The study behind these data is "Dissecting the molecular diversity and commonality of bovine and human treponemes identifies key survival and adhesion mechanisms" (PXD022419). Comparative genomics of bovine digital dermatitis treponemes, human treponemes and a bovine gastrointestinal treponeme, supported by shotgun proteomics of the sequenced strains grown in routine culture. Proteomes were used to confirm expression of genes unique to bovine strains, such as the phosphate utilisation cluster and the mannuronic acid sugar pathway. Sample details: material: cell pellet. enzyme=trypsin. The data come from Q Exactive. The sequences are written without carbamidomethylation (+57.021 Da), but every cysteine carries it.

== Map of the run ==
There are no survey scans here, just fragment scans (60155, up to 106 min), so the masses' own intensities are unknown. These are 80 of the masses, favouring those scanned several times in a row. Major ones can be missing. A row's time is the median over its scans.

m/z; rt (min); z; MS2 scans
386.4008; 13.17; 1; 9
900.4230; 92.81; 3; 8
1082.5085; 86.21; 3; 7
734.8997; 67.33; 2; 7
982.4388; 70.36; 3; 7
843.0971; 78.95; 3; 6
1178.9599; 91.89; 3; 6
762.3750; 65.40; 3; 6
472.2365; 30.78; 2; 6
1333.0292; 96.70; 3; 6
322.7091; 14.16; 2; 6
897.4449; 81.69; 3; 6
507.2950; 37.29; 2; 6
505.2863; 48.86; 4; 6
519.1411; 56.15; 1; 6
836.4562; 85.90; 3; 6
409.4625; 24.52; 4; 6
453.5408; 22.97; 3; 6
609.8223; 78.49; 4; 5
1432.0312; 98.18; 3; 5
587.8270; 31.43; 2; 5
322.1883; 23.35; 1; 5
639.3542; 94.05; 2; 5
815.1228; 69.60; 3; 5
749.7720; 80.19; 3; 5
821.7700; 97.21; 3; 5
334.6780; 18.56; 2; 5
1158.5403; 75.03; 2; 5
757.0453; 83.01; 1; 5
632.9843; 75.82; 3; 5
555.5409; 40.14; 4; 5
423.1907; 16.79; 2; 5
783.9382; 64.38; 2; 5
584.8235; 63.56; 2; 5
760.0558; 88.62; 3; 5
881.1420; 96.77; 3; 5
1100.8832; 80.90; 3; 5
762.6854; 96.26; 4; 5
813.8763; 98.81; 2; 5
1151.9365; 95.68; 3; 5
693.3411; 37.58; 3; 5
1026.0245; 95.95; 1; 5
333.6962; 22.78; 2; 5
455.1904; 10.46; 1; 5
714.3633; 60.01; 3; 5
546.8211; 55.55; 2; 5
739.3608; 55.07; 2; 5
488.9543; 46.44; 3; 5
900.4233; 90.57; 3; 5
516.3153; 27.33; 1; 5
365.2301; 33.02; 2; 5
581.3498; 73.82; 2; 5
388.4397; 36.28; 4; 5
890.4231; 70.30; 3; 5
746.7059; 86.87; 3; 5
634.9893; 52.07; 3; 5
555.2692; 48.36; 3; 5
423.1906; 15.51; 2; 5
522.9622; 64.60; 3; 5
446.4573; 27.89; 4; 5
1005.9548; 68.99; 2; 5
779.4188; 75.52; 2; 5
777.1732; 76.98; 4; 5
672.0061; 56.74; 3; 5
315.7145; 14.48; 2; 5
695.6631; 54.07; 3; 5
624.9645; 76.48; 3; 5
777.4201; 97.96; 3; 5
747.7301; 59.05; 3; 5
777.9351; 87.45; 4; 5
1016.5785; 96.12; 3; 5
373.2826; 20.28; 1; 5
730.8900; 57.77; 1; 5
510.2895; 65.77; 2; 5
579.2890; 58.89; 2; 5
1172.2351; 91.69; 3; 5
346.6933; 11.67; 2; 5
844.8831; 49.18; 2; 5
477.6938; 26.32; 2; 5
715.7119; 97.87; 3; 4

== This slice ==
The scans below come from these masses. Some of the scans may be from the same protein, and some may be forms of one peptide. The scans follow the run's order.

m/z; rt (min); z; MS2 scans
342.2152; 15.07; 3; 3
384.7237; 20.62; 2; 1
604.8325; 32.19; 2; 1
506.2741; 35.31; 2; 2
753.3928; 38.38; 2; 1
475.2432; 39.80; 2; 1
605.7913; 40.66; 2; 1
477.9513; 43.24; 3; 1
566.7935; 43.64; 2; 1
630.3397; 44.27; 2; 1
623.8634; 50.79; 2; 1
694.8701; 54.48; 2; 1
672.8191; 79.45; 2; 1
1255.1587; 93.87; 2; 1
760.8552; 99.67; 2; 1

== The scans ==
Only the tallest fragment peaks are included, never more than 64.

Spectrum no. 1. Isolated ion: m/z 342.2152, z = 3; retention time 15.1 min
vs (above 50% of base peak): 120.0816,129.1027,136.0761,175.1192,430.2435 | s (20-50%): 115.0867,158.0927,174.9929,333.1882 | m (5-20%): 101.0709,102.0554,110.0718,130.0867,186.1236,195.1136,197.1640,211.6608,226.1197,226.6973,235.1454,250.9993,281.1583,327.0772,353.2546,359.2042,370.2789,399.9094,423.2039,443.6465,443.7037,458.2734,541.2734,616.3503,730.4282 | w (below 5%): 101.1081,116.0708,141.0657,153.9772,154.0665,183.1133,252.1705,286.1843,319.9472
Best hit: KKLPQPSAR, probability 0.99
Source protein: Uncharacterized protein (TPHV1_90081, A0A0B7H0P4, Treponema phagedenis)
What each peak is: 101.0709 (Q immonium) | 101.1081 (a1) | 129.1027 (b2 2+) | 158.0927 (y1-NH3) | 175.1192 (y1) | 226.1197 (internal PQ) | 333.1882 (y3) | 353.2546 (b3-NH3) | 370.2789 (b3) | 430.2435 (y4) | 541.2734 (y5-NH3)

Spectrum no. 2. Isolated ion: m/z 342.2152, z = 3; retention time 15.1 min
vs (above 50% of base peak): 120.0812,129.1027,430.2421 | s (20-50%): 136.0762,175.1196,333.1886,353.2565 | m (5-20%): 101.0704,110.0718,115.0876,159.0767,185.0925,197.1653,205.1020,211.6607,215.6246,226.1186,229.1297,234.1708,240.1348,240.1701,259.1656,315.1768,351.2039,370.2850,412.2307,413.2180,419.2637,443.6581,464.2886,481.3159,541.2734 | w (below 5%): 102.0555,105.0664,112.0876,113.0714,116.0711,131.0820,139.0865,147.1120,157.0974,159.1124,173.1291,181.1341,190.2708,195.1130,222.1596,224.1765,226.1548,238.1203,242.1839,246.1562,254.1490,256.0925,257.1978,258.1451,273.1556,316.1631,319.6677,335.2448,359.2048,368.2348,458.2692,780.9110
The same precursor as scan 1 and at about the same time. Shared peaks include that scan's b2 2+, b3, y1, y3 and y4.
Best hit: KKLPQPSAR, probability 0.99
Source protein: Uncharacterized protein (TPHV1_90081, A0A0B7H0P4, Treponema phagedenis)
What each peak is: 101.0704 (Q immonium) | 112.0876 (R-NH3 immonium) | 129.1027 (b2 2+) | 131.0820 (internal SA-CO) | 157.0974 (internal PS-CO) | 159.0767 (internal SA) | 175.1196 (y1) | 185.0925 (internal PS) | 215.6246 (y4 2+) | 226.1186 (internal PQ) | 229.1297 (y2-NH3) | 234.1708 (b4 2+) | 240.1701 (b2-NH3) | 246.1562 (y2) | 257.1978 (b2) | 315.1768 (y3-H2O) | 316.1631 (y3-NH3) | 319.6677 (y6-NH3 2+) | 333.1886 (y3) | 353.2565 (b3-NH3) | 370.2850 (b3) | 412.2307 (y4-H2O) | 413.2180 (y4-NH3) | 430.2421 (y4) | 541.2734 (y5-NH3)

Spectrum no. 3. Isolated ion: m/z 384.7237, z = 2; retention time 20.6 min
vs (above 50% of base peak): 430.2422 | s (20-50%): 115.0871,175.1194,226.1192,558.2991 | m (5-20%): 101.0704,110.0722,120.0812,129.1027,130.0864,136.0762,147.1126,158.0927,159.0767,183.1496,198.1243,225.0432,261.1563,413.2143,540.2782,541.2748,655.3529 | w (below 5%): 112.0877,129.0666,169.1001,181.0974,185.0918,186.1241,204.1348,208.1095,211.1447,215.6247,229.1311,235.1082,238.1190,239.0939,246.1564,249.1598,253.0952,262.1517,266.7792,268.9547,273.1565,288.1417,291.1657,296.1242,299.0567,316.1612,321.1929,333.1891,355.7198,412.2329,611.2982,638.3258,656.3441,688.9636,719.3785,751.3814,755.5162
Compared with scan 1, this peptide measures about 256.19 Da lighter. Recurring here: scan 1's y1, y3 and y4.
Best hit: LPQPSAR, probability 0.99
Source protein: Uncharacterized protein (TPHV1_90081, A0A0B7H0P4, Treponema phagedenis)
What each peak is: 101.0704 (Q immonium) | 112.0877 (R-NH3 immonium) | 158.0927 (y1-NH3) | 159.0767 (internal SA) | 175.1194 (y1) | 183.1496 (a2) | 185.0918 (internal PS) | 198.1243 (internal PQ-CO) | 211.1447 (b2) | 215.6247 (y4 2+) | 226.1192 (internal PQ) | 229.1311 (y2-NH3) | 246.1564 (y2) | 316.1612 (y3-NH3) | 321.1929 (b3-H2O) | 333.1891 (y3) | 412.2329 (y4-H2O) | 413.2143 (y4-NH3) | 430.2422 (y4) | 541.2748 (y5-NH3) | 558.2991 (y5) | 638.3258 (y6-NH3) | 655.3529 (y6)

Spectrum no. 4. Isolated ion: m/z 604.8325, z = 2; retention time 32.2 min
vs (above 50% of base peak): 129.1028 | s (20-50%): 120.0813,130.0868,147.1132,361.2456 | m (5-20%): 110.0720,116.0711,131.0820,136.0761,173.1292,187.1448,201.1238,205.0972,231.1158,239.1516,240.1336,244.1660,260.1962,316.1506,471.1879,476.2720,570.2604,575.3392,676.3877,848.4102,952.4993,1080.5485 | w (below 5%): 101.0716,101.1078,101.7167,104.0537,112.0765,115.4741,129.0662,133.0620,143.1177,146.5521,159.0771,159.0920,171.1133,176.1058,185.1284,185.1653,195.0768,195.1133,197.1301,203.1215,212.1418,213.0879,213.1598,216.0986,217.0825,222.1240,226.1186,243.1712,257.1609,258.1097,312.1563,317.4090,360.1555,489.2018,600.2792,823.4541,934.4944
Best hit: KQEFTVDTIK, probability 0.99
Source protein: Uncharacterized protein (TPHV1_90081, A0A0B7H0P4, Treponema phagedenis)
What each peak is: 101.0716 (Q immonium) | 101.1078 (a1) | 120.0813 (F immonium) | 129.1028 (y1-H2O) | 130.0868 (y1-NH3) | 147.1132 (y1) | 173.1292 (internal TV-CO) | 201.1238 (internal TV) | 217.0825 (internal DT) | 239.1516 (b2-H2O) | 240.1336 (b2-NH3) | 243.1712 (y2-NH3) | 257.1609 (b2) | 258.1097 (internal QE) | 260.1962 (y2) | 316.1506 (internal TVD) | 361.2456 (y3) | 476.2720 (y4) | 575.3392 (y5) | 676.3877 (y6) | 823.4541 (y7) | 848.4102 (b7) | 934.4944 (y8-H2O) | 952.4993 (y8) | 1080.5485 (y9)

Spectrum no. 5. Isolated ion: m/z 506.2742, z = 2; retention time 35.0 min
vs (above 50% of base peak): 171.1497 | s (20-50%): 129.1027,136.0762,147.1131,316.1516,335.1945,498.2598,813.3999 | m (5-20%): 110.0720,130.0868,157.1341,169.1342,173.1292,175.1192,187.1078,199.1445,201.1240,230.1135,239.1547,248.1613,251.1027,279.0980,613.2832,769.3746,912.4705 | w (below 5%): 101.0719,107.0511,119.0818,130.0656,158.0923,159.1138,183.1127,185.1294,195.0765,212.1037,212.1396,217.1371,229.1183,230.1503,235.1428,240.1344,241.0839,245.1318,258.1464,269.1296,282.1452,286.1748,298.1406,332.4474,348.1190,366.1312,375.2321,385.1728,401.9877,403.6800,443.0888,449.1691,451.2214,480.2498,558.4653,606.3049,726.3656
Best hit: VVSLDYSTK, probability 0.99
Source protein: Putative PTS system fructose-specific EIIABC component (TPHV1_320017, A0A0B7GUS7, Treponema phagedenis)
What each peak is: 129.1027 (y1-H2O) | 130.0868 (y1-NH3) | 136.0762 (Y immonium) | 147.1131 (y1) | 159.1138 (internal VS-CO) | 171.1497 (a2) | 173.1292 (internal SL-CO) | 183.1127 (internal SL-H2O) | 187.1078 (internal VS) | 199.1445 (b2) | 201.1240 (internal SL) | 229.1183 (internal LD) | 230.1503 (y2-H2O) | 248.1613 (y2) | 251.1027 (internal YS) | 279.0980 (internal DY) | 286.1748 (b3) | 298.1406 (y5-H2O 2+) | 316.1516 (internal SLD) | 335.1945 (y3) | 348.1190 (internal DYS-H2O) | 366.1312 (internal DYS) | 480.2498 (y4-H2O) | 498.2598 (y4) | 613.2832 (y5) | 726.3656 (y6) | 813.3999 (y7) | 912.4705 (y8)

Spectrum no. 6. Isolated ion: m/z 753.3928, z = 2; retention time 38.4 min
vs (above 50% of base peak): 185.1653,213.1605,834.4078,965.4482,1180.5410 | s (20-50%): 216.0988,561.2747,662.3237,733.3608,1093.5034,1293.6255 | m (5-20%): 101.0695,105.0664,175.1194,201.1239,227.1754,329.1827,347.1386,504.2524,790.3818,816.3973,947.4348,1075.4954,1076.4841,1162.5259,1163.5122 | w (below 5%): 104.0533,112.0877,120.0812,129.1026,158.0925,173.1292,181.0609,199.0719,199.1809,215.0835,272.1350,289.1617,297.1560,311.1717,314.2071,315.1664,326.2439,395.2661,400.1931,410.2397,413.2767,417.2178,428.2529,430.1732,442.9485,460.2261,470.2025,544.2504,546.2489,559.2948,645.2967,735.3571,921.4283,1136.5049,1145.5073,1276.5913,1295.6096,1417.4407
Best hit: VLISQMTATGSQNR, probability 0.99
Source protein: Uncharacterized protein (TPHV1_90081, A0A0B7H0P4, Treponema phagedenis)
What each peak is: 101.0695 (Q immonium) | 104.0533 (M immonium) | 112.0877 (R-NH3 immonium) | 158.0925 (y1-NH3) | 173.1292 (internal IS-CO) | 175.1194 (y1) | 185.1653 (a2) | 199.1809 (internal LI-CO) | 201.1239 (internal IS) | 213.1605 (b2) | 216.0988 (internal SQ) | 227.1754 (internal LI) | 272.1350 (y2-NH3) | 289.1617 (y2) | 311.1717 (internal ISQ-H2O) | 314.2071 (internal LIS) | 326.2439 (b3) | 329.1827 (internal ISQ) | 347.1386 (internal SQM) | 395.2661 (b4-H2O) | 400.1931 (y3-NH3) | 413.2767 (b4) | 417.2178 (y3) | 460.2261 (internal ISQM) | 504.2524 (y4) | 544.2504 (y5-NH3) | 561.2747 (y5) | 645.2967 (y6-NH3) | 662.3237 (y6) | 733.3608 (y7) | 816.3973 (y8-H2O) | 834.4078 (y8) | 947.4348 (y9-H2O) | 965.4482 (y9) | 1075.4954 (y10-H2O) | 1076.4841 (y10-NH3) | 1093.5034 (y10) | 1162.5259 (y11-H2O) | 1163.5122 (y11-NH3) | 1180.5410 (y11) | 1276.5913 (y12-NH3) | 1293.6255 (y12)

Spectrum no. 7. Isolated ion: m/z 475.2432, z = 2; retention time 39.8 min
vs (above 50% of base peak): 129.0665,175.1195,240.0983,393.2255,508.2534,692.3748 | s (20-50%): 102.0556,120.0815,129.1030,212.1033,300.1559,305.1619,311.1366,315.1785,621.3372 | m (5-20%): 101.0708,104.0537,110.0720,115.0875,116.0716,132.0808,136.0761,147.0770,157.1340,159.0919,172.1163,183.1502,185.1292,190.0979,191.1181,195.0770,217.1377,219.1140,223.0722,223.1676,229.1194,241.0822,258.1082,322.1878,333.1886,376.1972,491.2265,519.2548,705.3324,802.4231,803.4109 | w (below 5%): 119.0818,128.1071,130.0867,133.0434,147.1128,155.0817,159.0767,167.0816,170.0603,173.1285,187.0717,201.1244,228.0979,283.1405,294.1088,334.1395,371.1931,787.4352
Best hit: EQALDAFR, probability 0.99
Source protein: ATP synthase, subunit F (FUT82_06430, A0A0B7GTD7, Treponema phagedenis)
What each peak is: 101.0708 (Q immonium) | 102.0556 (a1) | 120.0815 (F immonium) | 157.1340 (internal AL-CO) | 159.0767 (internal DA-CO) | 175.1195 (y1) | 185.1292 (internal AL) | 187.0717 (internal DA) | 191.1181 (internal AF-CO) | 201.1244 (internal LD-CO) | 219.1140 (internal AF) | 229.1194 (internal LD) | 240.0983 (b2-H2O) | 241.0822 (b2-NH3) | 258.1082 (b2) | 300.1559 (internal ALD) | 305.1619 (y2-NH3) | 311.1366 (b3-H2O) | 322.1878 (y2) | 334.1395 (internal DAF) | 371.1931 (internal ALDA) | 376.1972 (y3-NH3) | 393.2255 (y3) | 491.2265 (y4-NH3) | 508.2534 (y4) | 621.3372 (y5) | 692.3748 (y6) | 802.4231 (y7-H2O) | 803.4109 (y7-NH3)

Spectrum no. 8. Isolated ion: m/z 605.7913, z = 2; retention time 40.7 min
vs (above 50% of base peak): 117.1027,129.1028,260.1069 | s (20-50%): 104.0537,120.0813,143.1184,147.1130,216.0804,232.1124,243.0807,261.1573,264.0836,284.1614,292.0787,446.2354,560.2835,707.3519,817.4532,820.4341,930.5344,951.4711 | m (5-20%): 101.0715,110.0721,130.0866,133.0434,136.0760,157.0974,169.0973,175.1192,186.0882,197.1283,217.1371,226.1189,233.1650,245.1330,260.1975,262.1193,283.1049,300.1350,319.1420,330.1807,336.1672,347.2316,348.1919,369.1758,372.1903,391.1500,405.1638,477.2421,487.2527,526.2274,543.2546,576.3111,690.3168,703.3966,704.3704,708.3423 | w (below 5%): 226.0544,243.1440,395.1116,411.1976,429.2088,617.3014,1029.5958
Best hit: VCMLFNGQNK, probability 0.99
Source protein: Uncharacterized protein (TPHV1_90081, A0A0B7H0P4, Treponema phagedenis)
What each peak is: 101.0715 (Q immonium) | 104.0537 (M immonium) | 120.0813 (F immonium) | 129.1028 (y1-H2O) | 130.0866 (y1-NH3) | 133.0434 (C(cam) immonium) | 147.1130 (y1) | 232.1124 (a2) | 243.1440 (y2-H2O) | 260.1069 (b2) | 261.1573 (y2) | 319.1420 (internal FNG) | 372.1903 (y3-NH3) | 391.1500 (b3) | 405.1638 (internal CML) | 429.2088 (y4-NH3) | 446.2354 (y4) | 543.2546 (y5-NH3) | 560.2835 (y5) | 690.3168 (y6-NH3) | 707.3519 (y6) | 820.4341 (y7) | 951.4711 (y8)

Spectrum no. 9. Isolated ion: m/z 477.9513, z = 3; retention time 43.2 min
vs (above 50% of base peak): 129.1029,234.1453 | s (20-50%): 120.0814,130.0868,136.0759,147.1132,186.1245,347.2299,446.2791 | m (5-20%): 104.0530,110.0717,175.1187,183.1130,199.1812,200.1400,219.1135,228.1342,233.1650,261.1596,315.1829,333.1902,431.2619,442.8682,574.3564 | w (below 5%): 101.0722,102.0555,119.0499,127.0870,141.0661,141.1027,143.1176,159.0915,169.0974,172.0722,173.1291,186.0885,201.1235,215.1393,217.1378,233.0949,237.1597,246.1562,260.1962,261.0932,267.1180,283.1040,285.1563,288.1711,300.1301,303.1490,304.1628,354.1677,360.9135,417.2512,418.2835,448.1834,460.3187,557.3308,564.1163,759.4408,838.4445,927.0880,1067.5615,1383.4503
Best hit: GKFILNGQNIISK, probability 0.99
Source protein: Uncharacterized protein (TPHV1_90081, A0A0B7H0P4, Treponema phagedenis)
What each peak is: 101.0722 (Q immonium) | 120.0814 (F immonium) | 129.1029 (y1-H2O) | 130.0868 (y1-NH3) | 147.1132 (y1) | 169.0974 (b2-NH3) | 172.0722 (internal NG) | 173.1291 (internal IS-CO) | 183.1130 (internal IS-H2O) | 186.0885 (internal GQ) | 186.1245 (b2) | 200.1400 (internal LN-CO) | 201.1235 (internal IS) | 228.1342 (internal LN) | 233.1650 (internal FI-CO) | 234.1453 (y2) | 261.1596 (internal FI) | 285.1563 (internal LNG) | 300.1301 (internal NGQ) | 315.1829 (b3-H2O) | 333.1902 (b3) | 347.2299 (y3) | 418.2835 (a4) | 446.2791 (b4) | 460.3187 (y4) | 557.3308 (y5-NH3) | 574.3564 (y5) | 759.4408 (y7)

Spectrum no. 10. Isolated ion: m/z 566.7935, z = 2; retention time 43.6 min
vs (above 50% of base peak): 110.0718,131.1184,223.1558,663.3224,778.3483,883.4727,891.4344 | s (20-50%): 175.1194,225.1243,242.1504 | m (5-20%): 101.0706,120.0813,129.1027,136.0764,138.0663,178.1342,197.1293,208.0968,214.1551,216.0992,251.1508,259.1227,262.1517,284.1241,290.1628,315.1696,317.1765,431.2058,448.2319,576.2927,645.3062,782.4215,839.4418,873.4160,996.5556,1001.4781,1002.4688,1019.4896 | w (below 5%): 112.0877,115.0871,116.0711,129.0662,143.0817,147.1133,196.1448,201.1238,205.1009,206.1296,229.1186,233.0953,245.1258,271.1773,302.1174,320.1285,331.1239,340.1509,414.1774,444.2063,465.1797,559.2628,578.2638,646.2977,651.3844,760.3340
Best hit: LQLDSQWSR, probability 0.99
Source protein: Uncharacterized protein (TPHV1_90081, A0A0B7H0P4, Treponema phagedenis)
What each peak is: 101.0706 (Q immonium) | 112.0877 (R-NH3 immonium) | 175.1194 (y1) | 201.1238 (internal LD-CO) | 214.1551 (a2) | 216.0992 (internal SQ) | 225.1243 (b2-NH3) | 229.1186 (internal LD) | 242.1504 (b2) | 245.1258 (y2-NH3) | 262.1517 (y2) | 331.1239 (internal DSQ) | 431.2058 (y3-NH3) | 448.2319 (y3) | 559.2628 (y4-NH3) | 576.2927 (y4) | 645.3062 (y5-H2O) | 646.2977 (y5-NH3) | 663.3224 (y5) | 760.3340 (y6-H2O) | 778.3483 (y6) | 873.4160 (y7-H2O) | 891.4344 (y7) | 1001.4781 (y8-H2O) | 1002.4688 (y8-NH3) | 1019.4896 (y8)
Likely also present: HITMSYILR [z=2] - 251.1508 (b2) | 651.3844 (y5) | 782.4215 (y6) | 883.4727 (y7) | 996.5556 (y8)

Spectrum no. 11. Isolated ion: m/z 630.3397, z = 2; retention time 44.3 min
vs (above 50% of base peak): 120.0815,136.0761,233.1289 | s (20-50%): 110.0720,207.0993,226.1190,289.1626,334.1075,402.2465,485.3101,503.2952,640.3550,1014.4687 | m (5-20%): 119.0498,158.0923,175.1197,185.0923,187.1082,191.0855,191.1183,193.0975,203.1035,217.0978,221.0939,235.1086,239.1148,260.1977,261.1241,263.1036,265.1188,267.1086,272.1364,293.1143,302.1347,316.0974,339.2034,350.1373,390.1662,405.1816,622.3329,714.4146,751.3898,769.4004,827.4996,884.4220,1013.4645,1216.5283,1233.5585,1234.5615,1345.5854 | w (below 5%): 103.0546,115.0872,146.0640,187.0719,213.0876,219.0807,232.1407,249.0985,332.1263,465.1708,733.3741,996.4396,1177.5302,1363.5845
Best hit: MSDVLGTAPQIK, probability 0.99
Source protein: Putative PTS system fructose-specific EIIABC component (TPHV1_320017, A0A0B7GUS7, Treponema phagedenis)
What each peak is: 191.0855 (a2) | 219.0807 (b2) | 260.1977 (y2) | 316.0974 (b3-H2O) | 334.1075 (b3) | 485.3101 (y4) | 714.4146 (y7) | 827.4996 (y8)
Likely also present: FDPYEGYEDEHTIGGR [z=3] - 175.1197 (y1) | 232.1407 (y2) | 263.1036 (b2) | 289.1626 (y3) | 402.2465 (y4) | 503.2952 (y5) | 640.3550 (y6) | 769.4004 (y7) | 884.4220 (y8) | 1013.4645 (y9) | 1233.5585 (y11)

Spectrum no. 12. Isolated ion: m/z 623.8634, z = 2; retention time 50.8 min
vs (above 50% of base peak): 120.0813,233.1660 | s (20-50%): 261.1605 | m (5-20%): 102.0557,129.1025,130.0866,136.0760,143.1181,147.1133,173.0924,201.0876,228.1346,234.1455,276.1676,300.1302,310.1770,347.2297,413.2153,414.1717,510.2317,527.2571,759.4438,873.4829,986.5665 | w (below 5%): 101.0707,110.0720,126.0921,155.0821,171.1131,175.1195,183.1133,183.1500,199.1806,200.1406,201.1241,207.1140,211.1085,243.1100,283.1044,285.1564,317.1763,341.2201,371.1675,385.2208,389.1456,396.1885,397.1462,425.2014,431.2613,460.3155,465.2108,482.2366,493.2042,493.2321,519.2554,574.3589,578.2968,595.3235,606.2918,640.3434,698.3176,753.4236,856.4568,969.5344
Relative to scan 9, this peptide measures about 185.12 Da lighter. The peaks in common include scan 9's y1, y2, y3, y4, y5 and y7. Moved by the same mass: that scan's b4 to 261.1605 (b2 here).
Best hit: FILNGQNIISK, probability 0.99
Source protein: Uncharacterized protein (TPHV1_90081, A0A0B7H0P4, Treponema phagedenis)
What each peak is: 101.0707 (Q immonium) | 120.0813 (F immonium) | 129.1025 (y1-H2O) | 130.0866 (y1-NH3) | 147.1133 (y1) | 183.1133 (internal IS-H2O) | 200.1406 (internal LN-CO) | 201.1241 (internal IS) | 228.1346 (internal LN) | 233.1660 (a2) | 234.1455 (y2) | 243.1100 (internal QN) | 261.1605 (b2) | 285.1564 (internal LNG) | 300.1302 (internal NGQ) | 341.2201 (internal ILN) | 347.2297 (y3) | 413.2153 (internal LNGQ) | 414.1717 (internal NGQN) | 460.3155 (y4) | 574.3589 (y5) | 759.4438 (y7) | 856.4568 (y8-NH3) | 873.4829 (y8) | 969.5344 (y9-NH3) | 986.5665 (y9)

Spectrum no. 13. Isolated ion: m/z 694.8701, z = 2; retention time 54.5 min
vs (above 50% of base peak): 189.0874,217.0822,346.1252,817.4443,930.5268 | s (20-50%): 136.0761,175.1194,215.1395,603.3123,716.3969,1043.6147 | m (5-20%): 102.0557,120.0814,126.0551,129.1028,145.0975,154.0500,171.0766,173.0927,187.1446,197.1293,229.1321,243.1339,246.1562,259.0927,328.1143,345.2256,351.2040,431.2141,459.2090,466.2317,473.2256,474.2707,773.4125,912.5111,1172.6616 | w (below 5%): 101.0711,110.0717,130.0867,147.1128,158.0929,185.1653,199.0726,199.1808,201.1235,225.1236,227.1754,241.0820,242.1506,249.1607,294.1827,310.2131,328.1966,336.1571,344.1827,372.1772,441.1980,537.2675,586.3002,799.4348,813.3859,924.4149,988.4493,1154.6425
Best hit: SEEILTIEEVAR, probability 0.99
Source protein: Putative PTS system fructose-specific EIIABC component (TPHV1_320017, A0A0B7GUS7, Treponema phagedenis)
What each peak is: 102.0557 (E immonium) | 158.0929 (y1-NH3) | 175.1194 (y1) | 187.1446 (internal LT-CO) | 189.0874 (a2) | 197.1293 (internal LT-H2O) | 199.0726 (b2-H2O) | 199.1808 (internal IL-CO) | 215.1395 (internal LT) | 217.0822 (b2) | 225.1236 (internal EI-H2O) | 227.1754 (internal IL) | 229.1321 (y2-NH3) | 241.0820 (internal EE-H2O) | 243.1339 (internal EI) | 246.1562 (y2) | 259.0927 (internal EE) | 328.1143 (b3-H2O) | 328.1966 (y3-NH3) | 344.1827 (internal TIE) | 345.2256 (y3) | 346.1252 (b3) | 372.1772 (internal EEI) | 431.2141 (a4) | 441.1980 (b4-H2O) | 459.2090 (b4) | 473.2256 (internal TIEE) | 474.2707 (y4) | 603.3123 (y5) | 716.3969 (y6) | 799.4348 (y7-H2O) | 817.4443 (y7) | 912.5111 (y8-H2O) | 930.5268 (y8) | 1043.6147 (y9) | 1154.6425 (y10-H2O) | 1172.6616 (y10)
Likely also present: TAYIQFEADGFK [z=2] - 147.1128 (y1) | 173.0927 (b2) | 294.1827 (y2) | 336.1571 (b3) | 351.2040 (y3) | 466.2317 (y4) | 537.2675 (y5) | 813.3859 (y7)

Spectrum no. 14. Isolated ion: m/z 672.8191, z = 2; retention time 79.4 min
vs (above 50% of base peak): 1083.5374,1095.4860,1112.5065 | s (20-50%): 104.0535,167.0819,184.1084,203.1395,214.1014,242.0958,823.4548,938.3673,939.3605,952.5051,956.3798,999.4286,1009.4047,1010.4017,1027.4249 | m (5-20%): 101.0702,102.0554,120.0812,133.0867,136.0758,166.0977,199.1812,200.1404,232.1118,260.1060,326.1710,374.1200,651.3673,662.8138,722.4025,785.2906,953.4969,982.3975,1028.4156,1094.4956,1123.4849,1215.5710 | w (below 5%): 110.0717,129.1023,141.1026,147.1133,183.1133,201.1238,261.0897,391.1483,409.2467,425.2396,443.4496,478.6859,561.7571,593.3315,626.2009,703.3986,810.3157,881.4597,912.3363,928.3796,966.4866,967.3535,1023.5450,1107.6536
Best hit: not identified

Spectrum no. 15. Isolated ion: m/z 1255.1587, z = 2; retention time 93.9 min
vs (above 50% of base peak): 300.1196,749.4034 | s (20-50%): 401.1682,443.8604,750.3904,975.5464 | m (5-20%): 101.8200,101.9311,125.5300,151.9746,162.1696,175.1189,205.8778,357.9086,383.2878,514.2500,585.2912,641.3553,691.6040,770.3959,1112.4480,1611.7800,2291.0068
Best hit: ITPSDTLAVNYLMDLLPSLYNR, probability 0.60
Source protein: Uncharacterized protein (TPHV1_90081, A0A0B7H0P4, Treponema phagedenis), if the peptide is right
What each peak is: 175.1189 (y1) | 300.1196 (internal PSD) | 401.1682 (internal TPSD) | 514.2500 (b5) | 585.2912 (internal PSDTLA) | 749.4034 (y6) | 975.5464 (y8)

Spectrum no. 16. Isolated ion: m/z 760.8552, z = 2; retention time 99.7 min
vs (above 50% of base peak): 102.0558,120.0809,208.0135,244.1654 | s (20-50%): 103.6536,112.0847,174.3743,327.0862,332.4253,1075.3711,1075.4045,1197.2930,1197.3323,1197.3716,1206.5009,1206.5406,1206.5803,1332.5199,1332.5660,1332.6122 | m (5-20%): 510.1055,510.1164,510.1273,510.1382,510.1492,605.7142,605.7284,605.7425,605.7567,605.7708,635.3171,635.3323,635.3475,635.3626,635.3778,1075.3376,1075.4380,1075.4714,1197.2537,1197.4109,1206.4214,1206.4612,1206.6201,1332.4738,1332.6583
Best hit: unassigned

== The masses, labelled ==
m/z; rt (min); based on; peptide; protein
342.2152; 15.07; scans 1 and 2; KKLPQPSAR; Uncharacterized protein (A0A0B7H0P4)
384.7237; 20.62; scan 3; LPQPSAR; Uncharacterized protein (A0A0B7H0P4)
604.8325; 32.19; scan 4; KQEFTVDTIK; Uncharacterized protein (A0A0B7H0P4)
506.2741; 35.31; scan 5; VVSLDYSTK; Putative PTS system fructose-specific EIIABC component (A0A0B7GUS7)
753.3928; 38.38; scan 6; VLISQMTATGSQNR; Uncharacterized protein (A0A0B7H0P4)
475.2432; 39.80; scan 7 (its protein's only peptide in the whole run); EQALDAFR; ATP synthase, subunit F (A0A0B7GTD7) (rests on one peptide)
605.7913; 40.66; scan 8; VCMLFNGQNK; Uncharacterized protein (A0A0B7H0P4)
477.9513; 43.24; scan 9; GKFILNGQNIISK; Uncharacterized protein (A0A0B7H0P4)
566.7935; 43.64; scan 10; LQLDSQWSR; Uncharacterized protein (A0A0B7H0P4)
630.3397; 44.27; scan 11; MSDVLGTAPQIK; Putative PTS system fructose-specific EIIABC component (A0A0B7GUS7)
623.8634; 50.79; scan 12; FILNGQNIISK; Uncharacterized protein (A0A0B7H0P4)
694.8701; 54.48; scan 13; SEEILTIEEVAR; Putative PTS system fructose-specific EIIABC component (A0A0B7GUS7)
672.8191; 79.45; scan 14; not assigned; -
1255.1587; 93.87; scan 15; ITPSDTLAVNYLMDLLPSLYNR (uncertain); Uncharacterized protein (A0A0B7H0P4), if the peptide is right
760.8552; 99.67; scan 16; not assigned; -

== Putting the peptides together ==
- Scans 1, 2, 3, 4, 6, 8, 9, 10 and 12: 8 peptides of Uncharacterized protein (TPHV1_90081, A0A0B7H0P4, Treponema phagedenis). These scans cover residues 71-80, 82-94, 117-125, 209-227 and 272-285 of its 338 residues. Scan 15 may belong here too.
- Scans 5, 11 and 13: 3 peptides of Putative PTS system fructose-specific EIIABC component (TPHV1_320017, A0A0B7GUS7, Treponema phagedenis). These scans cover residues 2-13, 78-86 and 93-104 of its 217 residues.